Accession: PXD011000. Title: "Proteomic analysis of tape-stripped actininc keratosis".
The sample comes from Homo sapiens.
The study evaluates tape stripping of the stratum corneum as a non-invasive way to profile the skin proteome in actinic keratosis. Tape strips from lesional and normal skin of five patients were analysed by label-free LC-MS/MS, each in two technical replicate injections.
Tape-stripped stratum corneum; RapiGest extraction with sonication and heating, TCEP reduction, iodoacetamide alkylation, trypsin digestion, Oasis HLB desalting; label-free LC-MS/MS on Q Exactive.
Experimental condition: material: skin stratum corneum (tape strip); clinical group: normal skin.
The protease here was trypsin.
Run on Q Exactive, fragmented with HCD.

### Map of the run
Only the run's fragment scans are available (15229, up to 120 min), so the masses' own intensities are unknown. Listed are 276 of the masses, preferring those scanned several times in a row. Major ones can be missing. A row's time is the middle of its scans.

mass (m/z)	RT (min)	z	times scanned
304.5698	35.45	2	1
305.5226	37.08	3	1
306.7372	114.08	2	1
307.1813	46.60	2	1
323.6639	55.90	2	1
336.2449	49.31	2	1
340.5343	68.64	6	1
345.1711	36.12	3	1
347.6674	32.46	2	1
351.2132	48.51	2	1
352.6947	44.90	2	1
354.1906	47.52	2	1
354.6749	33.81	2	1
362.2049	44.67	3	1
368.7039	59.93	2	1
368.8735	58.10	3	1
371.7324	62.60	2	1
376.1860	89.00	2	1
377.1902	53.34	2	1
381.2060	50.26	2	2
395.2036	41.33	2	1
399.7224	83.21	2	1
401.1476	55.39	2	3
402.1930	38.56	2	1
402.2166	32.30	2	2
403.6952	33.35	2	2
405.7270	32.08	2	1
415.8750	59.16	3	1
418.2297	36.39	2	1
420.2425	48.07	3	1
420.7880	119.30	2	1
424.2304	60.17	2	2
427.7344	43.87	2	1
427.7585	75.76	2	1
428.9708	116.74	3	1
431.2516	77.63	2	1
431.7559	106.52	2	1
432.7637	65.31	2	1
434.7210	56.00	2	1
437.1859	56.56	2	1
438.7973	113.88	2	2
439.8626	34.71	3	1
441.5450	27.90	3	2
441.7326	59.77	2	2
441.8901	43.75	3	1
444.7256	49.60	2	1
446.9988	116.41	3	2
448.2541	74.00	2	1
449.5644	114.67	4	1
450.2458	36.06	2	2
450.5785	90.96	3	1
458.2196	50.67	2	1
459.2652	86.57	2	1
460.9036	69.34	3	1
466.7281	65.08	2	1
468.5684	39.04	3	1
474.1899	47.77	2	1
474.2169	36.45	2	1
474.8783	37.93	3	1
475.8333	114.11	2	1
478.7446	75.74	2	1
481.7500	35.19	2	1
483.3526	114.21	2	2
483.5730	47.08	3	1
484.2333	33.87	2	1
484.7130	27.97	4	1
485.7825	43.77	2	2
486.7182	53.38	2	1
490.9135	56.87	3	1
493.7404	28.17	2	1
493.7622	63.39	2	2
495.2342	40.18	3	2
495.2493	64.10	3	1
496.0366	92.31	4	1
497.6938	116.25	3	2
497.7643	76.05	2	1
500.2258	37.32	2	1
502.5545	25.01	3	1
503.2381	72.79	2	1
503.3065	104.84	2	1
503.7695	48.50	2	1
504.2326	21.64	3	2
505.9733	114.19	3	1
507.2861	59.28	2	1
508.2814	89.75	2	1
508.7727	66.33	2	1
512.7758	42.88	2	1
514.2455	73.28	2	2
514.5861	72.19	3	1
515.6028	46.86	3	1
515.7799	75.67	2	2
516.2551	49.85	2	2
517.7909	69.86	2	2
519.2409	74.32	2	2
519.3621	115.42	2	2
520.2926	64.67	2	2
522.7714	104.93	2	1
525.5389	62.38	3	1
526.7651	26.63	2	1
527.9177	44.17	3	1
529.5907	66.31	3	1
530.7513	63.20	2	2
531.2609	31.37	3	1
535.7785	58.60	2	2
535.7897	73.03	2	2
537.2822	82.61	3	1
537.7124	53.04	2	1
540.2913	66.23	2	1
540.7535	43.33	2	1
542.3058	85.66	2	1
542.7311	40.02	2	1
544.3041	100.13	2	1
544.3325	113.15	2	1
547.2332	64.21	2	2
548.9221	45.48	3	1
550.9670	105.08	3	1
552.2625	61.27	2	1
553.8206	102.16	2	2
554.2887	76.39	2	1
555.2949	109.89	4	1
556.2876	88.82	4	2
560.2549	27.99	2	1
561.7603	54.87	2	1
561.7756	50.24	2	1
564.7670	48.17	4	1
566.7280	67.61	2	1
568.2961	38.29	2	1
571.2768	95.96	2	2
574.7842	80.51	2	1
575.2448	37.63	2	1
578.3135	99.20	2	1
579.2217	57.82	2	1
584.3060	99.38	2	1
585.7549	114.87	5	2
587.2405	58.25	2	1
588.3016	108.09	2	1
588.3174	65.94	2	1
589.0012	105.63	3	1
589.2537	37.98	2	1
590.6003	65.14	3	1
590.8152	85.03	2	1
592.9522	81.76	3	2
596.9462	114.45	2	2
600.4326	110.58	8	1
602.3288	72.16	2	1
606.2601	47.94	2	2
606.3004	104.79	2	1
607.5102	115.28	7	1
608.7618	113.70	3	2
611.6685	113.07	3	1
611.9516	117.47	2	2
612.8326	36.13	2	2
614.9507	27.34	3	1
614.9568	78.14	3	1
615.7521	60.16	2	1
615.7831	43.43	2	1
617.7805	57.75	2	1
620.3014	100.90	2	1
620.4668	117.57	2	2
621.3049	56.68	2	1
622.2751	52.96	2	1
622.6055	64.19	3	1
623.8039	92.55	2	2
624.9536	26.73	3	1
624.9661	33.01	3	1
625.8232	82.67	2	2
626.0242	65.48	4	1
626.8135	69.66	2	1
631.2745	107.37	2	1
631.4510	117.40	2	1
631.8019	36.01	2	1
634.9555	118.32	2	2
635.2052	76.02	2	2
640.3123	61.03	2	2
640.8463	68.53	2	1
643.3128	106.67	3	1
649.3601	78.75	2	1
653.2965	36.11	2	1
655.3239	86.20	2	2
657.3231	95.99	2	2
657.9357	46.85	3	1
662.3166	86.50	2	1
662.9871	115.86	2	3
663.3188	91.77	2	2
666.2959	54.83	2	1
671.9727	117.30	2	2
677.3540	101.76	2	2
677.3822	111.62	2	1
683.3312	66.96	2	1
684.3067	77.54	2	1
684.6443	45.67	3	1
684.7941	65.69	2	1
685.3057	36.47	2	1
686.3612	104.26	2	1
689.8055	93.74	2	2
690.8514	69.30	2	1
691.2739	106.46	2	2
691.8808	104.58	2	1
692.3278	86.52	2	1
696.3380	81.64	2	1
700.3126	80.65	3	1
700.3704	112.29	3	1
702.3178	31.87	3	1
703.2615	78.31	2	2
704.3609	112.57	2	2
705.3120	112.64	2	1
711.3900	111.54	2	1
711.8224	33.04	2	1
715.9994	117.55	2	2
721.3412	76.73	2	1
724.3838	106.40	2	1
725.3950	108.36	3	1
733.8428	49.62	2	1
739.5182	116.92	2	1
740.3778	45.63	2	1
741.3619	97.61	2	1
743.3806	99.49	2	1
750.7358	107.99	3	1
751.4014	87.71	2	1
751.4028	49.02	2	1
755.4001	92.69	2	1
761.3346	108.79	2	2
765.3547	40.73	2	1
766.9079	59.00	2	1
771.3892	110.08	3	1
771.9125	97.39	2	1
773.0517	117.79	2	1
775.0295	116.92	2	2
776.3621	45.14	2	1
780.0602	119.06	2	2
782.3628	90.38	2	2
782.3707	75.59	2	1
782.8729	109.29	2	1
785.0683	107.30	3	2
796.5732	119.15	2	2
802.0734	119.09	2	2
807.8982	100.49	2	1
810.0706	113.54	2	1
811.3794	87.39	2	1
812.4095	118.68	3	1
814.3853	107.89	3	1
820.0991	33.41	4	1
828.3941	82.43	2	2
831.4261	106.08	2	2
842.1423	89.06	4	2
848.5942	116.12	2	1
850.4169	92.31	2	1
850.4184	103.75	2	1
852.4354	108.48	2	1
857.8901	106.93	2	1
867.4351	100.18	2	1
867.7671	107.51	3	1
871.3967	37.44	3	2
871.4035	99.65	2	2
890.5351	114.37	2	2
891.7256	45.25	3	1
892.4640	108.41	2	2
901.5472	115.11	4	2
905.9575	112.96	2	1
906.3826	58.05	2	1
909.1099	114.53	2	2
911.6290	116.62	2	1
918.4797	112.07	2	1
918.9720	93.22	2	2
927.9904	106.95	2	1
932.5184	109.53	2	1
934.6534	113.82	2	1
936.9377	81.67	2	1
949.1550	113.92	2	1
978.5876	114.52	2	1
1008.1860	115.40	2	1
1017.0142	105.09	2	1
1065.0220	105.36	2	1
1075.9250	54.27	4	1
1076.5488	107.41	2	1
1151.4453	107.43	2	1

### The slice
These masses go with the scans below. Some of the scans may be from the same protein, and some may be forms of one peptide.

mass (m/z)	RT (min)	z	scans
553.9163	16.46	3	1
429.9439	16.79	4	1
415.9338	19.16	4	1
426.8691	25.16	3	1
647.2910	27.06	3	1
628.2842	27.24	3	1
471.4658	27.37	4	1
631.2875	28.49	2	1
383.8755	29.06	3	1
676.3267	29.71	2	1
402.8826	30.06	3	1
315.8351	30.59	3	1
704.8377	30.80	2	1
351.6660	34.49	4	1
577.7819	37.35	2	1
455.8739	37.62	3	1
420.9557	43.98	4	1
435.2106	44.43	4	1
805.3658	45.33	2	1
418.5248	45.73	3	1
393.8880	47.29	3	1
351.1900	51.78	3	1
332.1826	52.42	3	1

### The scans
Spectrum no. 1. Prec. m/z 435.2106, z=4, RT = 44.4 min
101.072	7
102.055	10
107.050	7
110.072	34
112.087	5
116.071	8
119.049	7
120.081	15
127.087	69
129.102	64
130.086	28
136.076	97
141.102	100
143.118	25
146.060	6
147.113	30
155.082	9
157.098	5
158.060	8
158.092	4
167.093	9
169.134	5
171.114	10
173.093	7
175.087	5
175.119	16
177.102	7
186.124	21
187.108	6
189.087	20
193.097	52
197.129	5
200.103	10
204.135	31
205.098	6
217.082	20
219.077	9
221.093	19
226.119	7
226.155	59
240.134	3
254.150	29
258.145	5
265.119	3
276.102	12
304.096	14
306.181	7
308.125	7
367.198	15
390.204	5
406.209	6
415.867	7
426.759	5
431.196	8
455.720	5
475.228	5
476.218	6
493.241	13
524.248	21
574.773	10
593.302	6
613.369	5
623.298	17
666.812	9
Best hit: (+57.02)-KGYSPTHREEEYGK (70%)
From: Filaggrin (FLG, P20930), if the peptide is right
Interpreted peaks: 147.113 y1 +K; 204.135 y2 +G; 367.198 y3 +Y; 455.720 y7++; 524.248 y8++ +H; 574.773 y9++ +T; 623.298 y10++ +P; 415.867 y10+++; 666.812 y11++ +S; 186.124 b1 +(+57.02)-K; 406.209 b3 +GY; 493.241 b4 +S; 129.102 y1-H2O; 130.086 y1-NH3; 187.108 y2-NH3; 226.119 b2-NH3; 475.228 b4-H2O; 476.218 b4-NH3; 308.125 internal-GYS; 102.055 imm(E); 110.072 imm(H); 112.087 imm(R-NH3); 136.076 imm(Y)

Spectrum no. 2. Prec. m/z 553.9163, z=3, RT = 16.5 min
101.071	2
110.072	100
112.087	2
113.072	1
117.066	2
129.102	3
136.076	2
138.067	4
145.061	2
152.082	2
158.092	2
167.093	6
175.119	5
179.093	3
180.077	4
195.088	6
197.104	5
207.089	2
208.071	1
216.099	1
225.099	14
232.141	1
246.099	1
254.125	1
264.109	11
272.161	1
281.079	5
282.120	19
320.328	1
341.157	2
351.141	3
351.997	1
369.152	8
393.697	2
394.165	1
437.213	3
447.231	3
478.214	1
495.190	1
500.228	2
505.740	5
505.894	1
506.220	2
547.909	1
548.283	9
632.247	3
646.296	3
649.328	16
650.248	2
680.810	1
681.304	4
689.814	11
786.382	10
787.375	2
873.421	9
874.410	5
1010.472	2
Best hit: SGHSGSHHSHTTSQGR (99%)
From: Filaggrin (FLG, P20930)
Interpreted peaks: 175.119 y1 +R; 232.141 y2 +G; 447.231 y4 +SQ; 548.283 y5 +T; 649.328 y6 +T; 786.382 y7 +H; 393.697 y7++; 873.421 y8 +S; 437.213 y8++; 1010.472 y9 +H; 505.740 y9++; 646.296 y12++ +GSH; 689.814 y13++ +S; 145.061 b2 +SG; 282.120 b3 +H; 369.152 b4 +S; 394.165 b8++; 158.092 y1-NH3; 680.810 y13-H2O++; 681.304 y13-NH3++; 264.109 b3-H2O; 351.141 b4-H2O; 495.190 b6-H2O; 632.247 b7-H2O; 117.066 a2; 254.125 a3; 341.157 a4; 547.909 parent-H2O+++; 167.093 internal-GH-CO; 195.088 internal-GH; 197.104 internal-HS-CO; 207.089 internal-HS-H2O; 216.099 internal-SQ; 225.099 internal-HS; 101.071 imm(Q); 110.072 imm(H); 112.087 imm(R-NH3)

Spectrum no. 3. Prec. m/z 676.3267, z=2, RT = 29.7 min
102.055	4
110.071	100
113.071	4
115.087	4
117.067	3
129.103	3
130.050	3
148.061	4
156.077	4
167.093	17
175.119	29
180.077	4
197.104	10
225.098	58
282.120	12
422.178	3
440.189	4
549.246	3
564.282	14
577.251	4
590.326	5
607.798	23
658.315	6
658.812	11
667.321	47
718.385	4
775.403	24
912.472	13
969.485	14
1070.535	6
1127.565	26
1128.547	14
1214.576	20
Best hit: HSGTGHGQASSAVR (99%)
From: Filaggrin (FLG, P20930)
Interpreted peaks: 175.119 y1 +R; 590.326 y6; 718.385 y7 +Q; 775.403 y8 +G; 912.472 y9 +H; 969.485 y10 +G; 1070.535 y11 +T; 1127.565 y12 +G; 564.282 y12++; 607.798 y13++ +S; 225.098 b2 +HS; 282.120 b3 +G; 440.189 b5 +TG; 577.251 b6 +H; 422.178 b5-H2O; 197.104 a2; 667.321 parent-H2O++; 110.071 imm(H)

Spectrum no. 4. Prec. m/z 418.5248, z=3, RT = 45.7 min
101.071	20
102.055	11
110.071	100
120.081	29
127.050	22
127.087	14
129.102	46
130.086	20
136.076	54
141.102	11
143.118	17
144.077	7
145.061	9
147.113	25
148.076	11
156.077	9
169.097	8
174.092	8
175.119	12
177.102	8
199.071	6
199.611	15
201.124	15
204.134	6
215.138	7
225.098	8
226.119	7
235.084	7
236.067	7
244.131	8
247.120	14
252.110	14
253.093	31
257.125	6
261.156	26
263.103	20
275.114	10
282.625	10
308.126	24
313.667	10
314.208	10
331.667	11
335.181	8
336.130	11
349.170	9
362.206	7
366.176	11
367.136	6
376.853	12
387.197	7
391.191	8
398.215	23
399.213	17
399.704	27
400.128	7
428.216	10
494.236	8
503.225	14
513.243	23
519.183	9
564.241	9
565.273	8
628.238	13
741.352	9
Best hit: M(+15.99)DHLDIDHNK (98%)
From: Filaggrin (FLG, P20930)
Interpreted peaks: 147.113 y1 +K; 261.156 y2 +N; 398.215 y3 +H; 199.611 y3++; 513.243 y4 +D; 257.125 y4++; 313.667 y5++ +I; 741.352 y6 +D; 400.128 b3 +M(+15.99)DH; 628.238 b5 +LD; 129.102 y1-H2O; 130.086 y1-NH3; 244.131 y2-NH3; 199.071 b2-CH4SO; 336.130 b3-CH4SO; 564.241 b5-CH4SO; 366.176 internal-DHL; 367.136 internal-DHN; 110.071 imm(H)

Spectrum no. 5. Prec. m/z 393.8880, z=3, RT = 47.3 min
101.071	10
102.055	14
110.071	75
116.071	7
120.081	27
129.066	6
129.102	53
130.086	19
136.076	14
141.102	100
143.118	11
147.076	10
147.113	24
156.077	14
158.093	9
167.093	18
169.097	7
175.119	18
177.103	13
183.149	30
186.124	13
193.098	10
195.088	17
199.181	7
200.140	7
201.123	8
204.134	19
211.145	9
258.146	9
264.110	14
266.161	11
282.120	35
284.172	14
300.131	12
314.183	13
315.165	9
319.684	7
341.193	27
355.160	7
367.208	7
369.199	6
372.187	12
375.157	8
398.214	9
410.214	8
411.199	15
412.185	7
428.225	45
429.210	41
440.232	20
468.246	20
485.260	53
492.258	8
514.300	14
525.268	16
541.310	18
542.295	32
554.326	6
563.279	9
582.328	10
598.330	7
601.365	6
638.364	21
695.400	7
Best hit: (+57.02)-KENLPISGHK (75%)
From: Filaggrin (FLG, P20930), if the peptide is right
Interpreted peaks: 147.113 y1 +K; 284.172 y2 +H; 341.193 y3 +G; 428.225 y4 +S; 541.310 y5 +I; 638.364 y6 +P; 319.684 y6++; 186.124 b1 +(+57.02)-K; 315.165 b2 +E; 429.210 b3 +N; 542.295 b4 +L; 129.102 y1-H2O; 130.086 y1-NH3; 266.161 y2-H2O; 410.214 y4-H2O; 411.199 b3-H2O; 412.185 b3-NH3; 525.268 b4-NH3; 440.232 b8-NH3++; 514.300 a4; 258.146 internal-ISG; 264.110 internal-SGH-H2O; 282.120 internal-SGH; 492.258 internal-PISGH; 102.055 imm(E); 110.071 imm(H)

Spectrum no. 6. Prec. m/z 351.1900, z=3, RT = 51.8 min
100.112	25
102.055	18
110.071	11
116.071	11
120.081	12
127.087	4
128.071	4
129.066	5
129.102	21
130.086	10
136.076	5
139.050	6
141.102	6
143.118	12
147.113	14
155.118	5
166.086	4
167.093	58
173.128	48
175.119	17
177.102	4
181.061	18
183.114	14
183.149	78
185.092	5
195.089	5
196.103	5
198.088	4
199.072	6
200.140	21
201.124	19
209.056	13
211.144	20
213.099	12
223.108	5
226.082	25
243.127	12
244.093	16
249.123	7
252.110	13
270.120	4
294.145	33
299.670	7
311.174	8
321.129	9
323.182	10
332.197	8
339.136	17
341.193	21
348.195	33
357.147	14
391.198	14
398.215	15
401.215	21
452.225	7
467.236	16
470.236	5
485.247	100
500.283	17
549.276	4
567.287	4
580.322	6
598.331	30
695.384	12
Best hit: ENLPISGH(+57.02)K (90%)
From: Filaggrin (FLG, P20930)
Interpreted peaks: 147.113 y1 +K; 341.193 y2 +H(+57.02); 398.215 y3 +G; 485.247 y4 +S; 243.127 y4++; 598.331 y5 +I; 299.670 y5++; 695.384 y6 +P; 348.195 y6++; 244.093 b2 +EN; 129.102 y1-H2O; 130.086 y1-NH3; 323.182 y2-H2O; 467.236 y4-H2O; 580.322 y5-H2O; 226.082 b2-H2O; 102.055 a1; 452.225 internal-ISGH(+57.02); 549.276 internal-PISGH(+57.02); 110.071 imm(H)

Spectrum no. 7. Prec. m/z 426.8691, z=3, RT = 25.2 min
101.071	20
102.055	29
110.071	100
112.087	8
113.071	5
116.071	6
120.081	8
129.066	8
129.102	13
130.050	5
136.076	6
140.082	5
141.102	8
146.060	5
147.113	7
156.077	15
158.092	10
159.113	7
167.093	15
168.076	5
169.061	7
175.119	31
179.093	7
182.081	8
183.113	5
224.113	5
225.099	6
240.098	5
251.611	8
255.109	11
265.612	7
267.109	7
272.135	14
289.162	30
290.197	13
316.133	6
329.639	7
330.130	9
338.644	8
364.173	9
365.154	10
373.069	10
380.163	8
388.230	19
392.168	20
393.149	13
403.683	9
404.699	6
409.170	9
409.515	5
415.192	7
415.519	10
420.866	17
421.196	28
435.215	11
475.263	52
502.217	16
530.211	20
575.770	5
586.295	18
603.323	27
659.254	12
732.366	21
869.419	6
Best hit: QGSHHEQSVNR (99%)
From: Filaggrin (FLG, P20930)
Interpreted peaks: 175.119 y1 +R; 289.162 y2 +N; 388.230 y3 +V; 475.263 y4 +S; 603.323 y5 +Q; 732.366 y6 +E; 869.419 y7 +H; 435.215 y7++; 575.770 y10++ +GSH; 338.644 b6++; 272.135 y2-NH3; 586.295 y5-NH3; 168.076 b2-H2O; 169.061 b2-NH3; 255.109 b3-H2O; 392.168 b4-H2O; 393.149 b4-NH3; 530.211 b5-NH3; 265.612 b5-NH3++; 659.254 b6-NH3; 329.639 b6-H2O++; 330.130 b6-NH3++; 101.071 a1; 158.092 a2; 420.866 parent-H2O+++; 421.196 parent-NH3+++; 225.099 internal-SH; 267.109 internal-HE; 102.055 imm(E); 110.071 imm(H); 112.087 imm(R-NH3)

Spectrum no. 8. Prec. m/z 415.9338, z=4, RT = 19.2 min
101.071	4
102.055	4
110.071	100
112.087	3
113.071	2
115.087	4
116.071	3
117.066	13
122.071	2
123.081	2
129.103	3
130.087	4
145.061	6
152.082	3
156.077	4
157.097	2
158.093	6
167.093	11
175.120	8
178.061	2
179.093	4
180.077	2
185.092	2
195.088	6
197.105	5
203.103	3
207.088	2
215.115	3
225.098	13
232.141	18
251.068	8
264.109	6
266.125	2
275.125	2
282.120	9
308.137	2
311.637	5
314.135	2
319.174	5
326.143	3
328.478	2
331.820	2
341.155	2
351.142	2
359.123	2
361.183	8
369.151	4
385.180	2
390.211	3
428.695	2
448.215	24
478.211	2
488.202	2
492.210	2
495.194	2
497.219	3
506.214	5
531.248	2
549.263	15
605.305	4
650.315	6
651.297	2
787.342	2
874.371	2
Compared with scan 2, the neutral mass is about 0.98 Da heavier. Recurring here: that scan's b2, b3, b4, y1 and y2. Moved by the same mass: that scan's y4 to 448.215, y5 to 549.263, y6 to 650.315.
Best hit: SGHSGSHHSHTTSQ(+0.98)GR (99%)
From: Filaggrin (FLG, P20930)
Interpreted peaks: 175.120 y1 +R; 232.141 y2 +G; 361.183 y3 +Q(+0.98); 448.215 y4 +S; 549.263 y5 +T; 650.315 y6 +T; 787.342 y15++; 145.061 b2 +SG; 282.120 b3 +H; 369.151 b4 +S; 506.214 b10++; 158.093 y1-NH3; 215.115 y2-NH3; 531.248 y5-H2O; 385.180 y7-H2O++; 428.695 y8-H2O++; 264.109 b3-H2O; 351.142 b4-H2O; 495.194 b6-H2O; 117.066 a2; 341.155 a4; 167.093 internal-GH-CO; 185.092 internal-TT-H2O; 195.088 internal-GH; 197.105 internal-HS-CO; 203.103 internal-TT; 207.088 internal-HS-H2O; 225.098 internal-HS; 275.125 internal-HH; 110.071 imm(H); 112.087 imm(R-NH3)

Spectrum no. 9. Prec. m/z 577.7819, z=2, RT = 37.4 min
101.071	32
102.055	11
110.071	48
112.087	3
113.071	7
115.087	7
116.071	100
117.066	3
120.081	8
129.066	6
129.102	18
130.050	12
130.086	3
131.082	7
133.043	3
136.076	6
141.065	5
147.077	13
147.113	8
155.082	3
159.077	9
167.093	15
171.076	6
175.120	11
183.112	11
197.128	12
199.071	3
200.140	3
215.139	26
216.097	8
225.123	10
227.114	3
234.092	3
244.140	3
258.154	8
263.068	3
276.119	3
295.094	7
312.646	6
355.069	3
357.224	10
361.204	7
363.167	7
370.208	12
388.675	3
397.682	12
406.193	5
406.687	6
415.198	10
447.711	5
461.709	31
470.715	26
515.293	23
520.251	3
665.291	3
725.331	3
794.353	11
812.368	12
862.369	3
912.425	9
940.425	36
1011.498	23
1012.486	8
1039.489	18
Best hit: SRHENTSQVP (99%)
From: Filaggrin (FLG, P20930)
Interpreted peaks: 116.071 y1 +P; 215.139 y2 +V; 244.140 b2 +SR; 312.646 b5++ +HEN; 725.331 b6 +T; 363.167 b6++; 812.368 b7 +S; 406.687 b7++; 940.425 b8 +Q; 470.715 b8++; 1039.489 b9 +V; 520.251 b9++; 197.128 y2-H2O; 227.114 b2-NH3; 794.353 b7-H2O; 397.682 b7-H2O++; 461.709 b8-H2O++; 912.425 a8; 1011.498 a9; 216.097 internal-NT; 101.071 imm(Q); 102.055 imm(E); 110.071 imm(H); 112.087 imm(R-NH3)

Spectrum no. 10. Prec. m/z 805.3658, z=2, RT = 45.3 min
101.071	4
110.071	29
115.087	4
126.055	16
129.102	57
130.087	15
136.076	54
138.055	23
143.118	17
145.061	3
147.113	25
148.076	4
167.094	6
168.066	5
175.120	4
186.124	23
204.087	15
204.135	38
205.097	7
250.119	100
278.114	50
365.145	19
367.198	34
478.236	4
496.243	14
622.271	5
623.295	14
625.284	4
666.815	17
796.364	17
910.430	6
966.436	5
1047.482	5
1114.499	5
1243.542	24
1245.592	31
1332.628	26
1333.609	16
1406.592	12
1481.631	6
Best hit: (+57.02)-GYSPTHREEEYGK (75%)
From: Filaggrin (FLG, P20930), if the peptide is right
Interpreted peaks: 147.113 y1 +K; 204.135 y2 +G; 367.198 y3 +Y; 496.243 y4 +E; 625.284 y5 +E; 910.430 y7 +RE; 1047.482 y8 +H; 1245.592 y10 +PT; 623.295 y10++; 1332.628 y11 +S; 666.815 y11++; 278.114 b2 +(+57.02)-GY; 365.145 b3 +S; 1114.499 b9; 1243.542 b10 +E; 622.271 b10++; 1406.592 b11 +Y; 129.102 y1-H2O; 130.087 y1-NH3; 186.124 y2-H2O; 478.236 y4-H2O; 250.119 a2; 796.364 parent-H2O++; 110.071 imm(H); 136.076 imm(Y)

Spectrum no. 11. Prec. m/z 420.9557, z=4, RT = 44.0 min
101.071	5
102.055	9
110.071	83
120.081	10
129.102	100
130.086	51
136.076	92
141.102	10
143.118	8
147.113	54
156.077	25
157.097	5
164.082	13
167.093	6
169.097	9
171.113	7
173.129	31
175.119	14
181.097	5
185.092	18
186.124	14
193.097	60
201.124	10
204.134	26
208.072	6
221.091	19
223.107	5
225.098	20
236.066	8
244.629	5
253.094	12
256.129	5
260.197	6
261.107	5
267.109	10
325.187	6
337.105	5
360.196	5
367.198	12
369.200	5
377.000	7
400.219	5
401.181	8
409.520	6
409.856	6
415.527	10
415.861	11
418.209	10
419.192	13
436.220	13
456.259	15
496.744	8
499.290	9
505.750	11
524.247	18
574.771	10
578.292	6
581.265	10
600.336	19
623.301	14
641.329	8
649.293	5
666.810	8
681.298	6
Best hit: KGYSPTHREEEYGK (99%)
From: Filaggrin (FLG, P20930)
Interpreted peaks: 147.113 y1 +K; 204.134 y2 +G; 367.198 y3 +Y; 524.247 y8++; 574.771 y9++ +T; 623.301 y10++ +P; 666.810 y11++ +S; 186.124 b2 +KG; 436.220 b4 +YS; 129.102 y1-H2O; 130.086 y1-NH3; 169.097 b2-NH3; 418.209 b4-H2O; 419.192 b4-NH3; 649.293 b11-NH3++; 157.097 internal-SP-CO; 185.092 internal-SP; 193.097 internal-GY-CO; 221.091 internal-GY; 102.055 imm(E); 110.071 imm(H); 136.076 imm(Y)

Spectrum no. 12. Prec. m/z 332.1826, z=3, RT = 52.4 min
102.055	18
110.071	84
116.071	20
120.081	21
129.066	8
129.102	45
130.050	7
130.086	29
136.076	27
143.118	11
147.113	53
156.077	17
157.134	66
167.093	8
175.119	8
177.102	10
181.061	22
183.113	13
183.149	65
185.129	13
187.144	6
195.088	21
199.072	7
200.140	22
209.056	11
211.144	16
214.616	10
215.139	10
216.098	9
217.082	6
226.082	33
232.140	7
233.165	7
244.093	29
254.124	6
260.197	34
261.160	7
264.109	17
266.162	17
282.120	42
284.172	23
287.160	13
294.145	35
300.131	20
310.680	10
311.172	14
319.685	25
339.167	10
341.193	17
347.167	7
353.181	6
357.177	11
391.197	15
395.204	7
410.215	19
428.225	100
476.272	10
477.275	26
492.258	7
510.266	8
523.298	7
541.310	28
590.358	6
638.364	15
Relative to scan 6, the neutral mass is about 57.02 Da lighter. Shared peaks include scan 6's b2 and y1. Shifted by that mass, divided by the ion's charge: that scan's y2 to 284.172, y3 to 341.193, y4 to 428.225, y4++ to 214.616, y5 to 541.310.
Best hit: ENLPISGHK (99%)
From: Filaggrin (FLG, P20930)
Interpreted peaks: 147.113 y1 +K; 284.172 y2 +H; 341.193 y3 +G; 428.225 y4 +S; 214.616 y4++; 541.310 y5 +I; 638.364 y6 +P; 319.685 y6++; 244.093 b2 +EN; 357.177 b3 +L; 129.102 y1-H2O; 130.086 y1-NH3; 266.162 y2-H2O; 410.215 y4-H2O; 523.298 y5-H2O; 310.680 y6-H2O++; 311.172 y6-NH3++; 226.082 b2-H2O; 339.167 b3-H2O; 102.055 a1; 216.098 a2; 167.093 internal-GH-CO; 183.149 internal-LP-CO; 195.088 internal-GH; 211.144 internal-LP; 264.109 internal-SGH-H2O; 282.120 internal-SGH; 395.204 internal-ISGH; 492.258 internal-PISGH; 110.071 imm(H)

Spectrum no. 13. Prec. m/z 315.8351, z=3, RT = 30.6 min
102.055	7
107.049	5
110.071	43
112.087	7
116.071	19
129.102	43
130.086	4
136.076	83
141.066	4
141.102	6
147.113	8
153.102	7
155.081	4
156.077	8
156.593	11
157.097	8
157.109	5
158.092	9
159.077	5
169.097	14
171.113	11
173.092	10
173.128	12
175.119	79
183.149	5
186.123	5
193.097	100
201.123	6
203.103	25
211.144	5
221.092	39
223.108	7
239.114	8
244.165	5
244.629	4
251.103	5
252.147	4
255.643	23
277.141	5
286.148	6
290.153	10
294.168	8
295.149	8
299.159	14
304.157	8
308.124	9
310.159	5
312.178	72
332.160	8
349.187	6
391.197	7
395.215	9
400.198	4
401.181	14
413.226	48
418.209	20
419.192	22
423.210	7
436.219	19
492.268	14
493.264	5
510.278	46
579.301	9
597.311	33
Relative to scan 11, the neutral mass is about 735.31 Da lighter. Recurring here: scan 11's b2 and b4. Shifted by that mass, divided by the ion's charge: that scan's y8++ to 156.593 (y2++ here), y10++ to 255.643 (y4++ here), y11++ to 299.159 (y5++ here).
Best hit: KGYSPTHR (99%)
From: Filaggrin (FLG, P20930)
Interpreted peaks: 175.119 y1 +R; 312.178 y2 +H; 156.593 y2++; 413.226 y3 +T; 510.278 y4 +P; 255.643 y4++; 597.311 y5 +S; 299.159 y5++; 186.123 b2 +KG; 349.187 b3 +Y; 436.219 b4 +S; 157.109 y1-H2O; 158.092 y1-NH3; 294.168 y2-H2O; 295.149 y2-NH3; 395.215 y3-H2O; 492.268 y4-H2O; 579.301 y5-H2O; 290.153 y5-H2O++; 400.198 y7-H2O++; 169.097 b2-NH3; 332.160 b3-NH3; 418.209 b4-H2O; 419.192 b4-NH3; 310.159 parent-NH3+++; 193.097 internal-GY-CO; 221.092 internal-GY; 223.108 internal-YS-CO; 239.114 internal-TH; 251.103 internal-YS; 308.124 internal-GYS; 110.071 imm(H); 112.087 imm(R-NH3); 136.076 imm(Y)

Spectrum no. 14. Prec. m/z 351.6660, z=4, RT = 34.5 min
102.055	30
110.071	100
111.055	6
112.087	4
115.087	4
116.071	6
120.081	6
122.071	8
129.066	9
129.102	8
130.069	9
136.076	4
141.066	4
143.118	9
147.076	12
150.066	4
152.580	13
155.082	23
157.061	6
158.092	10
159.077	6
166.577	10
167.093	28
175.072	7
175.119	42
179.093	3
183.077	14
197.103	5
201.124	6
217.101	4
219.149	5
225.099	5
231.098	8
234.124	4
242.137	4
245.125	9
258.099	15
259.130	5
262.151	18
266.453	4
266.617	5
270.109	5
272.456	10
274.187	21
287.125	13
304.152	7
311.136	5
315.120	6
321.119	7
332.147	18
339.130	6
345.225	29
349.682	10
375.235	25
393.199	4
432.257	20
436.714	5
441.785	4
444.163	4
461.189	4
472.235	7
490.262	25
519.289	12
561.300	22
Best hit: (+57.02)-HHEASSHADISR (40%) or HH(+57.02)EASSHADISR (15%) or H(+57.02)HEASSHADISR (15%)
The peaks do not settle the modification site.
From: Filaggrin (FLG, P20930), if the peptide is right
Interpreted peaks, assuming the first: 175.119 y1 +R; 262.151 y2 +S; 375.235 y3 +I; 490.262 y4 +D; 561.300 y5 +A; 349.682 y6++ +H; 393.199 y7++ +S; 436.714 y8++ +S; 472.235 y9++ +A; 332.147 b2 +(+57.02)-HH; 166.577 b2++; 461.189 b3 +E; 231.098 b3++; 266.617 b4++ +A; 158.092 y1-NH3; 245.125 y2-NH3; 167.093 a1; 304.152 a2; 141.066 internal-AS-H2O; 147.076 internal-SS-CO; 157.061 internal-SS-H2O; 159.077 internal-AS; 175.072 internal-SS; 197.103 internal-SH-CO; 201.124 internal-IS; 225.099 internal-SH; 102.055 imm(E); 110.071 imm(H); 112.087 imm(R-NH3)

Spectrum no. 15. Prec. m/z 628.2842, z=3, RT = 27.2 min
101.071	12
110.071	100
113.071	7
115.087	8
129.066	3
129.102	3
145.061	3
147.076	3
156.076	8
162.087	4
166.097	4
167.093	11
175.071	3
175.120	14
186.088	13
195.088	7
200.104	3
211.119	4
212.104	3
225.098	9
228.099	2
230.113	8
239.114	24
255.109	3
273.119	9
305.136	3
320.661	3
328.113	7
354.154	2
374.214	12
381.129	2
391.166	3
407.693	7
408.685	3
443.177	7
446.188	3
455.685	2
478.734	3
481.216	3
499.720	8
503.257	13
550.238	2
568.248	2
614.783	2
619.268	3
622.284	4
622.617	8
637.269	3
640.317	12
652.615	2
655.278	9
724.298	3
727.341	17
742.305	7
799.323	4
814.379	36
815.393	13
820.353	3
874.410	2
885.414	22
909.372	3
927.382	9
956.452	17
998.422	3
Best hit: HTQNSSSGQAASSHEQAR (99%)
From: Filaggrin (FLG, P20930)
Interpreted peaks: 175.120 y1 +R; 374.214 y3 +QA; 503.257 y4 +E; 640.317 y5 +H; 320.661 y5++; 727.341 y6 +S; 814.379 y7 +S; 407.693 y7++; 885.414 y8 +A; 956.452 y9 +A; 478.734 y9++; 614.783 y12++ +SGQ; 239.114 b2 +HT; 481.216 b4 +QN; 568.248 b5 +S; 655.278 b6 +S; 742.305 b7 +S; 799.323 b8 +G; 927.382 b9 +Q; 998.422 b10 +A; 499.720 b10++; 550.238 b5-H2O; 637.269 b6-H2O; 724.298 b7-H2O; 391.166 b8-H2O++; 909.372 b9-H2O; 455.685 b9-NH3++; 211.119 a2; 622.284 parent-H2O+++; 622.617 parent-NH3+++; 145.061 internal-SG; 147.076 internal-SS-CO; 175.071 internal-SS; 186.088 internal-GQ; 200.104 internal-QA; 212.104 internal-TQ-H2O; 225.098 internal-SH; 230.113 internal-TQ; 255.109 internal-SGQ-H2O; 273.119 internal-SGQ; 101.071 imm(Q); 110.071 imm(H)

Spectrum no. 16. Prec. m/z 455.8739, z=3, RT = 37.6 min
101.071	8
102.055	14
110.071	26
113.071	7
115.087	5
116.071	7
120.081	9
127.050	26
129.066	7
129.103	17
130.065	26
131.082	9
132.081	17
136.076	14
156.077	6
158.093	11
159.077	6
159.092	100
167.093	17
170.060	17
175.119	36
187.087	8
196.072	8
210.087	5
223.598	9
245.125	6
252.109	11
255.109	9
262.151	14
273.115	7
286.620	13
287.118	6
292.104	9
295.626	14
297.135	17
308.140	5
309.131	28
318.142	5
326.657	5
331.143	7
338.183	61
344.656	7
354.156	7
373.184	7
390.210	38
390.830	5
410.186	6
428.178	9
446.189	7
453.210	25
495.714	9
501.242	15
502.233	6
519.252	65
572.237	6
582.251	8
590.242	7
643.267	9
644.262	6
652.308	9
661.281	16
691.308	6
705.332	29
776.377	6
Best hit: (+57.02)-NHHGSAWEQSR (70%)
From: Filaggrin (FLG, P20930), if the peptide is right
Interpreted peaks: 175.119 y1 +R; 262.151 y2 +S; 390.210 y3 +Q; 519.252 y4 +E; 705.332 y5 +W; 309.131 b2 +(+57.02)-NH; 446.189 b3 +H; 223.598 b3++; 252.109 b4++ +G; 590.242 b5 +S; 295.626 b5++; 661.281 b6 +A; 331.143 b6++; 158.093 y1-NH3; 245.125 y2-NH3; 373.184 y3-NH3; 501.242 y4-H2O; 344.656 y5-NH3++; 292.104 b2-NH3; 428.178 b3-H2O; 572.237 b5-H2O; 286.620 b5-H2O++; 643.267 b6-H2O; 131.082 internal-SA-CO; 159.077 internal-SA; 101.071 imm(Q); 102.055 imm(E); 110.071 imm(H); 159.092 imm(W)

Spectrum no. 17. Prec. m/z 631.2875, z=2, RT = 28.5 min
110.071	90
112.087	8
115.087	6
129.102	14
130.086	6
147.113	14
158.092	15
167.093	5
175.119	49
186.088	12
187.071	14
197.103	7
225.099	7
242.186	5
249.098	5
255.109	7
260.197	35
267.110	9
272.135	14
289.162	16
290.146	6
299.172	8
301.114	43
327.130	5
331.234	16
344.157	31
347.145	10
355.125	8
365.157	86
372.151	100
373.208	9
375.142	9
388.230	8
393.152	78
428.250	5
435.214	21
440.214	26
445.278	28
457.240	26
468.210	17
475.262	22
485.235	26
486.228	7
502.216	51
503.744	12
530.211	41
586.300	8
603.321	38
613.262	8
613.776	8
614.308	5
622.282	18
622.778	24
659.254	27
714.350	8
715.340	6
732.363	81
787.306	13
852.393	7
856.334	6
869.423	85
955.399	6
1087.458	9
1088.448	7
Against scan 7, this peptide measures about 17.03 Da lighter. The peaks in common include that scan's y1, y2, y3, y4, y5, y6, y7 and y7++.
Best hit: (-17.03)-QGSHHEQSVNR (99%)
From: Filaggrin (FLG, P20930)
Interpreted peaks: 175.119 y1 +R; 289.162 y2 +N; 388.230 y3 +V; 475.262 y4 +S; 603.321 y5 +Q; 732.363 y6 +E; 869.423 y7 +H; 435.214 y7++; 503.744 y8++ +H; 393.152 b4; 530.211 b5 +H; 659.254 b6 +E; 787.306 b7 +Q; 1087.458 b10 +SVN; 158.092 y1-NH3; 272.135 y2-NH3; 586.300 y5-NH3; 714.350 y6-H2O; 715.340 y6-NH3; 852.393 y7-NH3; 375.142 b4-H2O; 856.334 b8-H2O; 955.399 b9-H2O; 365.157 a4; 502.216 a5; 622.282 parent-H2O++; 622.778 parent-NH3++; 197.103 internal-SH-CO; 225.099 internal-SH; 249.098 internal-HE-H2O; 267.110 internal-HE; 110.071 imm(H); 112.087 imm(R-NH3)

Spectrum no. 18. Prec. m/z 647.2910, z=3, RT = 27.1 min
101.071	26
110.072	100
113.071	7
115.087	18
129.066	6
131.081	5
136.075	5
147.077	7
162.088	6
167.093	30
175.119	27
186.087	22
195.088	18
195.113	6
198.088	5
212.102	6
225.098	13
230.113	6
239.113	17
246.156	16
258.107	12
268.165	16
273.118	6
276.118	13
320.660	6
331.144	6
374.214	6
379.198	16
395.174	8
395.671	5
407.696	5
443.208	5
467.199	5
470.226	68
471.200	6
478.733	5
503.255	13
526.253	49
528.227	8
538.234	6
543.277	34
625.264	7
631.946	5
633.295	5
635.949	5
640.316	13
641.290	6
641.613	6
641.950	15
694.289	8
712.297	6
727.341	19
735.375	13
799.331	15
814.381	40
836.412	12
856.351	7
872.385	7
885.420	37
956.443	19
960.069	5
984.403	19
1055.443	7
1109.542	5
Best hit: (+57.02)-HTQNSSSGQAASSHEQAR (40%) or H(+57.02)TQNSSSGQAASSHEQAR (15%)
The peaks do not settle the modification site.
From: Filaggrin (FLG, P20930), if the peptide is right
Interpreted peaks, assuming the first: 175.119 y1 +R; 246.156 y2 +A; 374.214 y3 +Q; 503.255 y4 +E; 640.316 y5 +H; 320.660 y5++; 727.341 y6 +S; 814.381 y7 +S; 407.696 y7++; 885.420 y8 +A; 443.208 y8++; 956.443 y9 +A; 478.733 y9++; 195.088 b1 +(+57.02)-H; 538.234 b4 +TQN; 625.264 b5 +S; 712.297 b6 +S; 799.331 b7 +S; 856.351 b8 +G; 984.403 b9 +Q; 1055.443 b10 +A; 528.227 b10++; 470.226 y9-NH3++; 694.289 b6-H2O; 167.093 a1; 641.290 parent-H2O+++; 641.613 parent-NH3+++; 186.087 internal-GQ; 212.102 internal-TQ-H2O; 225.098 internal-SH; 230.113 internal-TQ; 258.107 internal-EQ; 273.118 internal-SGQ; 101.071 imm(Q); 110.072 imm(H)

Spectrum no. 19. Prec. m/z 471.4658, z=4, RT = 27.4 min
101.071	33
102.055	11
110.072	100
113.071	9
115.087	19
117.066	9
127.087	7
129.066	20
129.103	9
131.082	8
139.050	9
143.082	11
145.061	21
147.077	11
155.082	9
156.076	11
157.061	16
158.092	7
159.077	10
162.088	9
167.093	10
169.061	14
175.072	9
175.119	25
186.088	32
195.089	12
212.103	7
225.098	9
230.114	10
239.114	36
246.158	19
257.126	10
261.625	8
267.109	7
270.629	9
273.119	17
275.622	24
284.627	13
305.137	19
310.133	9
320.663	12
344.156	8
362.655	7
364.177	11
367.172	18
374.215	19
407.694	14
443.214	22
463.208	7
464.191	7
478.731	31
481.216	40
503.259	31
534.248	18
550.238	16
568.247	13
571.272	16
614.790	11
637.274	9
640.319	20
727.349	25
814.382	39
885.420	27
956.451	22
Same neutral mass as scan 15, in a different charge state and at about the same time. Recurring here: that scan's y5++, y6, y7, y7++, y8, y9, y9++ and y12++.
Best hit: HTQNSSSGQAASSHEQAR (99%)
From: Filaggrin (FLG, P20930)
Interpreted peaks: 175.119 y1 +R; 246.158 y2 +A; 374.215 y3 +Q; 503.259 y4 +E; 640.319 y5 +H; 320.663 y5++; 727.349 y6 +S; 364.177 y6++; 814.382 y7 +S; 407.694 y7++; 885.420 y8 +A; 443.214 y8++; 956.451 y9 +A; 478.731 y9++; 571.272 y11++ +GQ; 614.790 y12++ +S; 239.114 b2 +HT; 367.172 b3 +Q; 481.216 b4 +N; 568.247 b5 +S; 284.627 b5++; 158.092 y1-NH3; 534.248 y10-NH3++; 463.208 b4-H2O; 550.238 b5-H2O; 275.622 b5-H2O++; 637.274 b6-H2O; 362.655 b7-H2O++; 115.087 internal-AA-CO; 117.066 internal-SG-CO; 131.082 internal-AS-CO; 143.082 internal-AA; 145.061 internal-SG; 147.077 internal-SS-CO; 157.061 internal-SS-H2O; 159.077 internal-AS; 175.072 internal-SS; 186.088 internal-GQ; 212.103 internal-TQ-H2O; 225.098 internal-SH; 230.114 internal-TQ; 257.126 internal-GQA; 267.109 internal-HE; 273.119 internal-SGQ; 344.156 internal-TQN; 101.071 imm(Q); 102.055 imm(E); 110.072 imm(H)

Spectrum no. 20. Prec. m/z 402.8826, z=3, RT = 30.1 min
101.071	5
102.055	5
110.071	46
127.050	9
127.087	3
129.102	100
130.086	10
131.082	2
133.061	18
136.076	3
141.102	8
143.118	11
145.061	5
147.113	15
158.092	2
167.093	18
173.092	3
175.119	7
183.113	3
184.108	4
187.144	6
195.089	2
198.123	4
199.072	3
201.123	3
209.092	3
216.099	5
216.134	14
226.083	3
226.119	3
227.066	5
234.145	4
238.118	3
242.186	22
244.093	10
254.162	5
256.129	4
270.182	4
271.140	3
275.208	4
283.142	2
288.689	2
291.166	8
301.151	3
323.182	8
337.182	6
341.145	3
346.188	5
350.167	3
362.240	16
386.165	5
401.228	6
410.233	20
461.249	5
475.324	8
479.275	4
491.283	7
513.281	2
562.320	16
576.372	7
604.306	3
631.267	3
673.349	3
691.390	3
Best hit: (+57.02)-DKNTDTLSKK (35%)
From: Filaggrin (FLG, P20930), if the peptide is right
Interpreted peaks: 147.113 y1 +K; 275.208 y2 +K; 362.240 y3 +S; 475.324 y4 +L; 576.372 y5 +T; 288.689 y5++; 301.151 b2 +(+57.02)-DK; 631.267 b5 +NTD; 129.102 y1-H2O; 130.086 y1-NH3; 283.142 b2-H2O; 145.061 a1

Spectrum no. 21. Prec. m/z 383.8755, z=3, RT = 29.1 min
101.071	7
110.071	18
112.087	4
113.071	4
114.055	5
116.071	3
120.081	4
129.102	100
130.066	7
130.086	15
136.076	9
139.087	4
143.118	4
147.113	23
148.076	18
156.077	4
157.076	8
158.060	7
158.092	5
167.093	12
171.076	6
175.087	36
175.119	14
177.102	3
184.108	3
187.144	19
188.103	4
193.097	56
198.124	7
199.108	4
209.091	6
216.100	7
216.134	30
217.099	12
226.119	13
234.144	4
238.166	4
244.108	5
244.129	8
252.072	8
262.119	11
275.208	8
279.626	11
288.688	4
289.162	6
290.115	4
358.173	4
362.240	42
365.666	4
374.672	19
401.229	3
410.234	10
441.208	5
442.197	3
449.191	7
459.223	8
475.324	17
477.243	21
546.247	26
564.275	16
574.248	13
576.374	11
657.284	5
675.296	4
Best hit: DKNTDTLSKK (99%)
From: Filaggrin (FLG, P20930)
Interpreted peaks: 147.113 y1 +K; 275.208 y2 +K; 362.240 y3 +S; 475.324 y4 +L; 238.166 y4++; 576.374 y5 +T; 288.688 y5++; 244.129 b2 +DK; 358.173 b3 +N; 459.223 b4 +T; 574.248 b5 +D; 675.296 b6 +T; 129.102 y1-H2O; 130.086 y1-NH3; 226.119 b2-H2O; 114.055 b2-NH3++; 171.076 b3-NH3++; 441.208 b4-H2O; 442.197 b4-NH3; 657.284 b6-H2O; 216.134 a2

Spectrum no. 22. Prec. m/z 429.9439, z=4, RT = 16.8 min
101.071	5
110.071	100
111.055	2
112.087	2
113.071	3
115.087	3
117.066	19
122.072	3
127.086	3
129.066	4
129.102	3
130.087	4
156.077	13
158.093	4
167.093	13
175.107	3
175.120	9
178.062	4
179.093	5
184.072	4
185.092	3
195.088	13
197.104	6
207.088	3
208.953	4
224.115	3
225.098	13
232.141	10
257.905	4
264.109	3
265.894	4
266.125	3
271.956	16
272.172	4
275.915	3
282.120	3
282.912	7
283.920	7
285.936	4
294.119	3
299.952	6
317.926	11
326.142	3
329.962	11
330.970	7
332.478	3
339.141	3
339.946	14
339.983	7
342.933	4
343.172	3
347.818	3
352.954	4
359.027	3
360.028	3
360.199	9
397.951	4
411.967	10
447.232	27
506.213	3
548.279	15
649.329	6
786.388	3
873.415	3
Best hit: (+57.02)-SGHSGSHHSHTTSQGR (50%) or SGHSGSH(+57.02)HSHTTSQGR (10%) or SGHSGSHH(+57.02)SHTTSQGR (10%)
The peaks do not settle the modification site.
From: Filaggrin (FLG, P20930), if the peptide is right
Interpreted peaks, assuming the first: 175.120 y1 +R; 232.141 y2 +G; 360.199 y3 +Q; 447.232 y4 +S; 548.279 y5 +T; 649.329 y6 +T; 786.388 y7 +H; 873.415 y8 +S; 339.141 b3 +(+57.02)-SGH; 282.120 b8+++; 158.093 y1-NH3; 343.172 y3-NH3; 184.072 b2-H2O; 117.066 a1; 167.093 internal-GH-CO; 195.088 internal-GH; 197.104 internal-HS-CO; 207.088 internal-HS-H2O; 225.098 internal-HS; 101.071 imm(Q); 110.071 imm(H); 112.087 imm(R-NH3)

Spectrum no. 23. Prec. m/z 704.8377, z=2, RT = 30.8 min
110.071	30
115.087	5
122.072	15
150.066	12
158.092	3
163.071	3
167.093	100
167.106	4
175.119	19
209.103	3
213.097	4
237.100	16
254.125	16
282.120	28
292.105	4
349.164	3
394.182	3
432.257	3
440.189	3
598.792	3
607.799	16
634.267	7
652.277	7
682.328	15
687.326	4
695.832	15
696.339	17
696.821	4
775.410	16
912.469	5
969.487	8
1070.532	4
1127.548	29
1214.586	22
Compared with scan 3, the neutral mass is about 57.02 Da heavier. Recurring here: that scan's y1, y8, y9, y10, y11, y12 and y13++. Moved by the same mass: that scan's b2 to 282.120, b6 to 634.267.
Best hit: H(+57.02)SGTGHGQASSAVR (50%) or (+57.02)-HSGTGHGQASSAVR (35%)
The peaks do not settle the modification site.
From: Filaggrin (FLG, P20930)
Interpreted peaks, assuming the first: 175.119 y1 +R; 432.257 y4 +SAV; 775.410 y8; 912.469 y9 +H; 969.487 y10 +G; 1070.532 y11 +T; 1127.548 y12 +G; 1214.586 y13 +S; 607.799 y13++; 282.120 b2 +H(+57.02)S; 440.189 b4 +GT; 634.267 b6 +GH; 158.092 y1-NH3; 598.792 y13-H2O++; 167.093 a1; 254.125 a2; 695.832 parent-H2O++; 394.182 internal-HGQA; 110.071 imm(H); 696.339 parent-H2O++ isotope

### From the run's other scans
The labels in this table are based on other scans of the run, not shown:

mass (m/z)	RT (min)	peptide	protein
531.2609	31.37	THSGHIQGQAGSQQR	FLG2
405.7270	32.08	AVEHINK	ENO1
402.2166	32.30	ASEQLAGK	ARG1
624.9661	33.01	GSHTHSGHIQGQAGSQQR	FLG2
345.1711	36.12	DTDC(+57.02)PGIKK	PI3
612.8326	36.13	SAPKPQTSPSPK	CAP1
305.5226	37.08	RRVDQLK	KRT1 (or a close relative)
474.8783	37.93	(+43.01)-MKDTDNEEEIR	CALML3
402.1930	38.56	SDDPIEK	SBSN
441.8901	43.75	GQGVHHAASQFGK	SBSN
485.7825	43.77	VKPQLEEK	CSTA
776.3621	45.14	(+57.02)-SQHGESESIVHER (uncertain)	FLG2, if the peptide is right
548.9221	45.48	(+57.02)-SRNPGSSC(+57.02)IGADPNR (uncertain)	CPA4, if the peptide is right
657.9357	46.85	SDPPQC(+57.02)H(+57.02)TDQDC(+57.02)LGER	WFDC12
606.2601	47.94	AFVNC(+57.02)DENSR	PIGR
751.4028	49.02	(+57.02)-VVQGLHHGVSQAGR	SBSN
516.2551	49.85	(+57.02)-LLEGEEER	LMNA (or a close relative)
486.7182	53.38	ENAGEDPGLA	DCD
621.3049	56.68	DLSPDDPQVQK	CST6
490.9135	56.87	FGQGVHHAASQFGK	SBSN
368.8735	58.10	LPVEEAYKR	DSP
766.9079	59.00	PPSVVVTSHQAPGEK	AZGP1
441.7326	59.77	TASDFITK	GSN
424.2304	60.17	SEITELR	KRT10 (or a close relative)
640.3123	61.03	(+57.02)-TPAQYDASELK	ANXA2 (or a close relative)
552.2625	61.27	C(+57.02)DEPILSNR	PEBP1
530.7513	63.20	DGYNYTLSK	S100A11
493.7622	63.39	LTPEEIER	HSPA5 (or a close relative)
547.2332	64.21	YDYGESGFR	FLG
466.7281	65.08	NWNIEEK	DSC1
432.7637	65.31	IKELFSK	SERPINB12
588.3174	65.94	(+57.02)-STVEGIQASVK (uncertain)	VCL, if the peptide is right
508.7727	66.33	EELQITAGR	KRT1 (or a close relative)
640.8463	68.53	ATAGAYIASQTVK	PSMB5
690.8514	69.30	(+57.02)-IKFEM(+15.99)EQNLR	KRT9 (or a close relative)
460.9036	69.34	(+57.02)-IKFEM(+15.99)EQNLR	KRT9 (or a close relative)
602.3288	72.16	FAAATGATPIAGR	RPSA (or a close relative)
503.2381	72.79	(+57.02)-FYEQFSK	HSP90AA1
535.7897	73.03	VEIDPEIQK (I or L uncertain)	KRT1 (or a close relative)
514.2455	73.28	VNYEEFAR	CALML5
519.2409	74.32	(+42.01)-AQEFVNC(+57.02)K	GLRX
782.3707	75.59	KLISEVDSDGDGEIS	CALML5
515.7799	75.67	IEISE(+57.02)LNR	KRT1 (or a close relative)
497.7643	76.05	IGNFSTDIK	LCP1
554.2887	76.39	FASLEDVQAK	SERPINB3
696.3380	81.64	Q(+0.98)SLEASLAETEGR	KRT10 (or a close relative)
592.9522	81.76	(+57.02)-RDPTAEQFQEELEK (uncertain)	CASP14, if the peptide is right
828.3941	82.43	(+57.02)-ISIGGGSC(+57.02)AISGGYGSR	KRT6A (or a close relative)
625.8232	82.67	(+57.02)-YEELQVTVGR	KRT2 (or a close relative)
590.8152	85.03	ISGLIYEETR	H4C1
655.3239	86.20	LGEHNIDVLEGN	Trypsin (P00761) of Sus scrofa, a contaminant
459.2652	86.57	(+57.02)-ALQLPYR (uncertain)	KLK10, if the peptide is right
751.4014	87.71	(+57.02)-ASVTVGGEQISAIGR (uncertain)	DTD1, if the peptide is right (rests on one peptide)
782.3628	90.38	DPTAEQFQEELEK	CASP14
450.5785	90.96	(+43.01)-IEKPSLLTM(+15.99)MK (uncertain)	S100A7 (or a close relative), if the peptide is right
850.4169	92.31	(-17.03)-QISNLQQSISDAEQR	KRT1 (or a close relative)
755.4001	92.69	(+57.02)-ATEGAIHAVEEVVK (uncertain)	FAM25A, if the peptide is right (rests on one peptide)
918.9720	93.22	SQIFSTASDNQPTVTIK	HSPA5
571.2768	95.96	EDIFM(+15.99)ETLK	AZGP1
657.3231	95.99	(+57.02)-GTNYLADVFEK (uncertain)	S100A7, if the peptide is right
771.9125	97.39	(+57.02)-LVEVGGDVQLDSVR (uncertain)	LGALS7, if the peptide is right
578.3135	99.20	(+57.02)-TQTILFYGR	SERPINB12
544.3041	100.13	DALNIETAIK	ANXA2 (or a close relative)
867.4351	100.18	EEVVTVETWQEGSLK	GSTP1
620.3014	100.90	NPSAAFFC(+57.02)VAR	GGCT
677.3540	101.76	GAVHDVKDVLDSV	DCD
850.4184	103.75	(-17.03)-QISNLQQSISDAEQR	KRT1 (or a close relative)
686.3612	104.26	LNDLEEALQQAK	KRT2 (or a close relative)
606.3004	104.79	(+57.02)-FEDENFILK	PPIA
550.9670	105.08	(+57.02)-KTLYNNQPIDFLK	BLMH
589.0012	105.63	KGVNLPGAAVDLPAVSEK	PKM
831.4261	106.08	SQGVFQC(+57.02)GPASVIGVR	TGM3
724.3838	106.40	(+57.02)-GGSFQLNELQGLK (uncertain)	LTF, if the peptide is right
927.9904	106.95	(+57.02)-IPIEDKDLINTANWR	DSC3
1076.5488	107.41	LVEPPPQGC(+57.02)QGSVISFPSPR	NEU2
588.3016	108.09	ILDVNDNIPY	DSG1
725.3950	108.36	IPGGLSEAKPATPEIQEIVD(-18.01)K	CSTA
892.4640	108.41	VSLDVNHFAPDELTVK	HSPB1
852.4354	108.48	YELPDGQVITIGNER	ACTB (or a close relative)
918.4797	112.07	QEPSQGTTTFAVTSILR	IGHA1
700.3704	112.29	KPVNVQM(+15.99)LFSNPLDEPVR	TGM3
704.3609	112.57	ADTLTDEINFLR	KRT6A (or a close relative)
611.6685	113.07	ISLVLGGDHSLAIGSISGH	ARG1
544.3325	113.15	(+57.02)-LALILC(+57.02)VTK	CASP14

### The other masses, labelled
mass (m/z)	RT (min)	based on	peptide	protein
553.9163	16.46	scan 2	SGHSGSHHSHTTSQGR	FLG
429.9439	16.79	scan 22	(+57.02)-SGHSGSHHSHTTSQGR (only a guess)	FLG, if the peptide is right
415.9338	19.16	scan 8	SGHSGSHHSHTTSQ(+0.98)GR	FLG
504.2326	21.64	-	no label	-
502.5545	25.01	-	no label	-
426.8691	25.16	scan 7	QGSHHEQSVNR	FLG
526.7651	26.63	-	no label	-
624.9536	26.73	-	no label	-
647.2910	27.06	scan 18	(+57.02)-HTQNSSSGQAASSHEQAR (only a guess)	FLG, if the peptide is right
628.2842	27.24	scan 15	HTQNSSSGQAASSHEQAR	FLG
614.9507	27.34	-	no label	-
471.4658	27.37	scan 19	HTQNSSSGQAASSHEQAR	FLG
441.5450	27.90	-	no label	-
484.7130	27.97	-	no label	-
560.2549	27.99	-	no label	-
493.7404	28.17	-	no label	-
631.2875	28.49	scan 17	(-17.03)-QGSHHEQSVNR	FLG
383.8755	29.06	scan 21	DKNTDTLSKK	FLG
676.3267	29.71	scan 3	HSGTGHGQASSAVR	FLG
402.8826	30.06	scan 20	(+57.02)-DKNTDTLSKK (only a guess)	FLG, if the peptide is right
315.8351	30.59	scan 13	KGYSPTHR	FLG
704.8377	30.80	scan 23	H(+57.02)SGTGHGQASSAVR (site uncertain)	FLG
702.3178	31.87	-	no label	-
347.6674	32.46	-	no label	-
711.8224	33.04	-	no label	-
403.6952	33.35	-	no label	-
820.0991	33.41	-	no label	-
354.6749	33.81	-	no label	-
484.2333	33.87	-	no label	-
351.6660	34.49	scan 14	(+57.02)-HHEASSHADISR (only a guess)	FLG, if the peptide is right
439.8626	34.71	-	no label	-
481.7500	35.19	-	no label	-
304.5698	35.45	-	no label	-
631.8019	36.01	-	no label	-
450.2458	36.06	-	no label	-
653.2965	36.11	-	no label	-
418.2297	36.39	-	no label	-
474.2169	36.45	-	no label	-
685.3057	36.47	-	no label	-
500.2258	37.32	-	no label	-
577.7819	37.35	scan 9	SRHENTSQVP	FLG
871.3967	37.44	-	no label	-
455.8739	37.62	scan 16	(+57.02)-NHHGSAWEQSR (uncertain)	FLG, if the peptide is right
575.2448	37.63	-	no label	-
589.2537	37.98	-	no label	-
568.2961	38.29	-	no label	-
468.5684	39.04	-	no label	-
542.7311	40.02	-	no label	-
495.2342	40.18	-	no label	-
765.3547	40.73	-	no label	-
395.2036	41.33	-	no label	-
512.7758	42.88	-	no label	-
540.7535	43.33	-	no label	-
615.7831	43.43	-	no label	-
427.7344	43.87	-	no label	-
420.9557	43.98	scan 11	KGYSPTHREEEYGK	FLG
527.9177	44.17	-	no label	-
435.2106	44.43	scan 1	(+57.02)-KGYSPTHREEEYGK (uncertain)	FLG, if the peptide is right
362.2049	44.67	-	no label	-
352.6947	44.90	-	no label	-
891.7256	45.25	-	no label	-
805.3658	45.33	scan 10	(+57.02)-GYSPTHREEEYGK (uncertain)	FLG, if the peptide is right
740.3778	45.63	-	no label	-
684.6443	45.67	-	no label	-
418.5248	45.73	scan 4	M(+15.99)DHLDIDHNK	FLG
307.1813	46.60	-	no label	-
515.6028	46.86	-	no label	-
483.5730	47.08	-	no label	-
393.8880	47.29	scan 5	(+57.02)-KENLPISGHK (uncertain)	FLG, if the peptide is right
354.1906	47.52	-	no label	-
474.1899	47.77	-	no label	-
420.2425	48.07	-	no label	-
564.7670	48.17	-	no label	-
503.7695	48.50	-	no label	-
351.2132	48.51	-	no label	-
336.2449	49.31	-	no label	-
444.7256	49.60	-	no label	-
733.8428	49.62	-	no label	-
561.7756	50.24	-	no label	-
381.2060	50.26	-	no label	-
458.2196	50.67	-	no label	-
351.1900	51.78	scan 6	ENLPISGH(+57.02)K	FLG
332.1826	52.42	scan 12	ENLPISGHK	FLG
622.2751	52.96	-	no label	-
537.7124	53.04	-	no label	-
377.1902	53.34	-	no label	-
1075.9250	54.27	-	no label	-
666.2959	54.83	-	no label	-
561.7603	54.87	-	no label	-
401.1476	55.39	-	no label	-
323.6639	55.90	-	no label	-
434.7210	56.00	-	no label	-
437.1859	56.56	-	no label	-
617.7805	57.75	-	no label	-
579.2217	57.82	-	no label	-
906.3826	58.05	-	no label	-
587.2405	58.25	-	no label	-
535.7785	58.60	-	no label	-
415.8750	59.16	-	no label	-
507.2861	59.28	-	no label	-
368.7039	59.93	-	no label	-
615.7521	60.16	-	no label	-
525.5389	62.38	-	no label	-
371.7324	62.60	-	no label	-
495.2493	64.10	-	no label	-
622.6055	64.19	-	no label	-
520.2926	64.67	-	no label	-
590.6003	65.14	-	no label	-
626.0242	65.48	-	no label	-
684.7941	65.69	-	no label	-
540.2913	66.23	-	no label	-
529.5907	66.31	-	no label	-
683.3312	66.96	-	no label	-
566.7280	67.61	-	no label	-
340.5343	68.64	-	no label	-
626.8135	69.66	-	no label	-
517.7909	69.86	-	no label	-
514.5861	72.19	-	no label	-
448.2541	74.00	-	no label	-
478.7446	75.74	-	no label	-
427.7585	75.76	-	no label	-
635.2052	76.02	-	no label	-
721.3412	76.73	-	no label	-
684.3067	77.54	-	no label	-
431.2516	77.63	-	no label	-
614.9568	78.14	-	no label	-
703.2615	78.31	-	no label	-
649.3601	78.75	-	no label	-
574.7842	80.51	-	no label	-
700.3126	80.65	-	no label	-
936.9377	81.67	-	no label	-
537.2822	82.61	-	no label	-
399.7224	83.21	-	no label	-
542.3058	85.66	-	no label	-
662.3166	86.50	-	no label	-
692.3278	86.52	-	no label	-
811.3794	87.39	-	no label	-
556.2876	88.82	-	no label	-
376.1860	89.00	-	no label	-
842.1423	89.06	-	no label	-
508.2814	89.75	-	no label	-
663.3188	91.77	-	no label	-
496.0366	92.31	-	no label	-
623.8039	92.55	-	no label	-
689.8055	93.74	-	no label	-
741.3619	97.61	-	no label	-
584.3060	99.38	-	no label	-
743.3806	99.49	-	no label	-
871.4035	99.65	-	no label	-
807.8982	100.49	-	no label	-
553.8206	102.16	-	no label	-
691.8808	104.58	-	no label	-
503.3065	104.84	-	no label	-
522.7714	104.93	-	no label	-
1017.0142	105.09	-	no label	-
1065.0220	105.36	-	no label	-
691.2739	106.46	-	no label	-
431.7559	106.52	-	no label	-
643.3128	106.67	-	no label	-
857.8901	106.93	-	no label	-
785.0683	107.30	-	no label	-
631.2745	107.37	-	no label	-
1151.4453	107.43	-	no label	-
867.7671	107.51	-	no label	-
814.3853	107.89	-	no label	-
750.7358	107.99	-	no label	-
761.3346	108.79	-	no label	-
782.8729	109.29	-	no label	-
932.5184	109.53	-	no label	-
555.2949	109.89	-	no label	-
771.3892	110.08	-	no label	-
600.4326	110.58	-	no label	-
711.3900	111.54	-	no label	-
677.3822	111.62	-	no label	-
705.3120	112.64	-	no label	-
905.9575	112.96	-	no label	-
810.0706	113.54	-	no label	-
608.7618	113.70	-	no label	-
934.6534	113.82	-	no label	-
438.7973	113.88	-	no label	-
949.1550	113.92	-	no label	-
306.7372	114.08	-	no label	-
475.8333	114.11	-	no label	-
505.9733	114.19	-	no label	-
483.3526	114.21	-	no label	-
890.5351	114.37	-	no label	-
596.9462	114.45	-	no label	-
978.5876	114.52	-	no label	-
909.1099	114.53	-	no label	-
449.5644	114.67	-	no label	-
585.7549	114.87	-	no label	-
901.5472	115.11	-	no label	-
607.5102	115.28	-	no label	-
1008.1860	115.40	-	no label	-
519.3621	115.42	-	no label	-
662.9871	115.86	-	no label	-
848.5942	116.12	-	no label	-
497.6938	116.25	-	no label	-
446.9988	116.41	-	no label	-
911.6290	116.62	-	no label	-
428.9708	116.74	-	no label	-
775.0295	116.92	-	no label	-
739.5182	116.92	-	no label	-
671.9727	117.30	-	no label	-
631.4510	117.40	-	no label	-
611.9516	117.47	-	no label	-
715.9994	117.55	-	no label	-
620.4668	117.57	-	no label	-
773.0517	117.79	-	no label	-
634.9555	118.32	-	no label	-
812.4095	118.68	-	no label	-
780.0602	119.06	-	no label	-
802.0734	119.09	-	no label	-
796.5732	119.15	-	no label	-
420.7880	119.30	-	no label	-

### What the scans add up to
- Scans 2, 3, 4, 6, 7, 8, 9, 11, 12, 13, 15, 17, 19, 21 and 23: 10 peptides of Filaggrin (FLG, P20930). These scans cover residues 22-31, 58-67, 92-100, 162-175, 274-283, 528-554, 684-701 and 722-735 of its 4061 residues. Scans 1, 5, 10, 14, 16, 18, 20 and 22 may belong here too.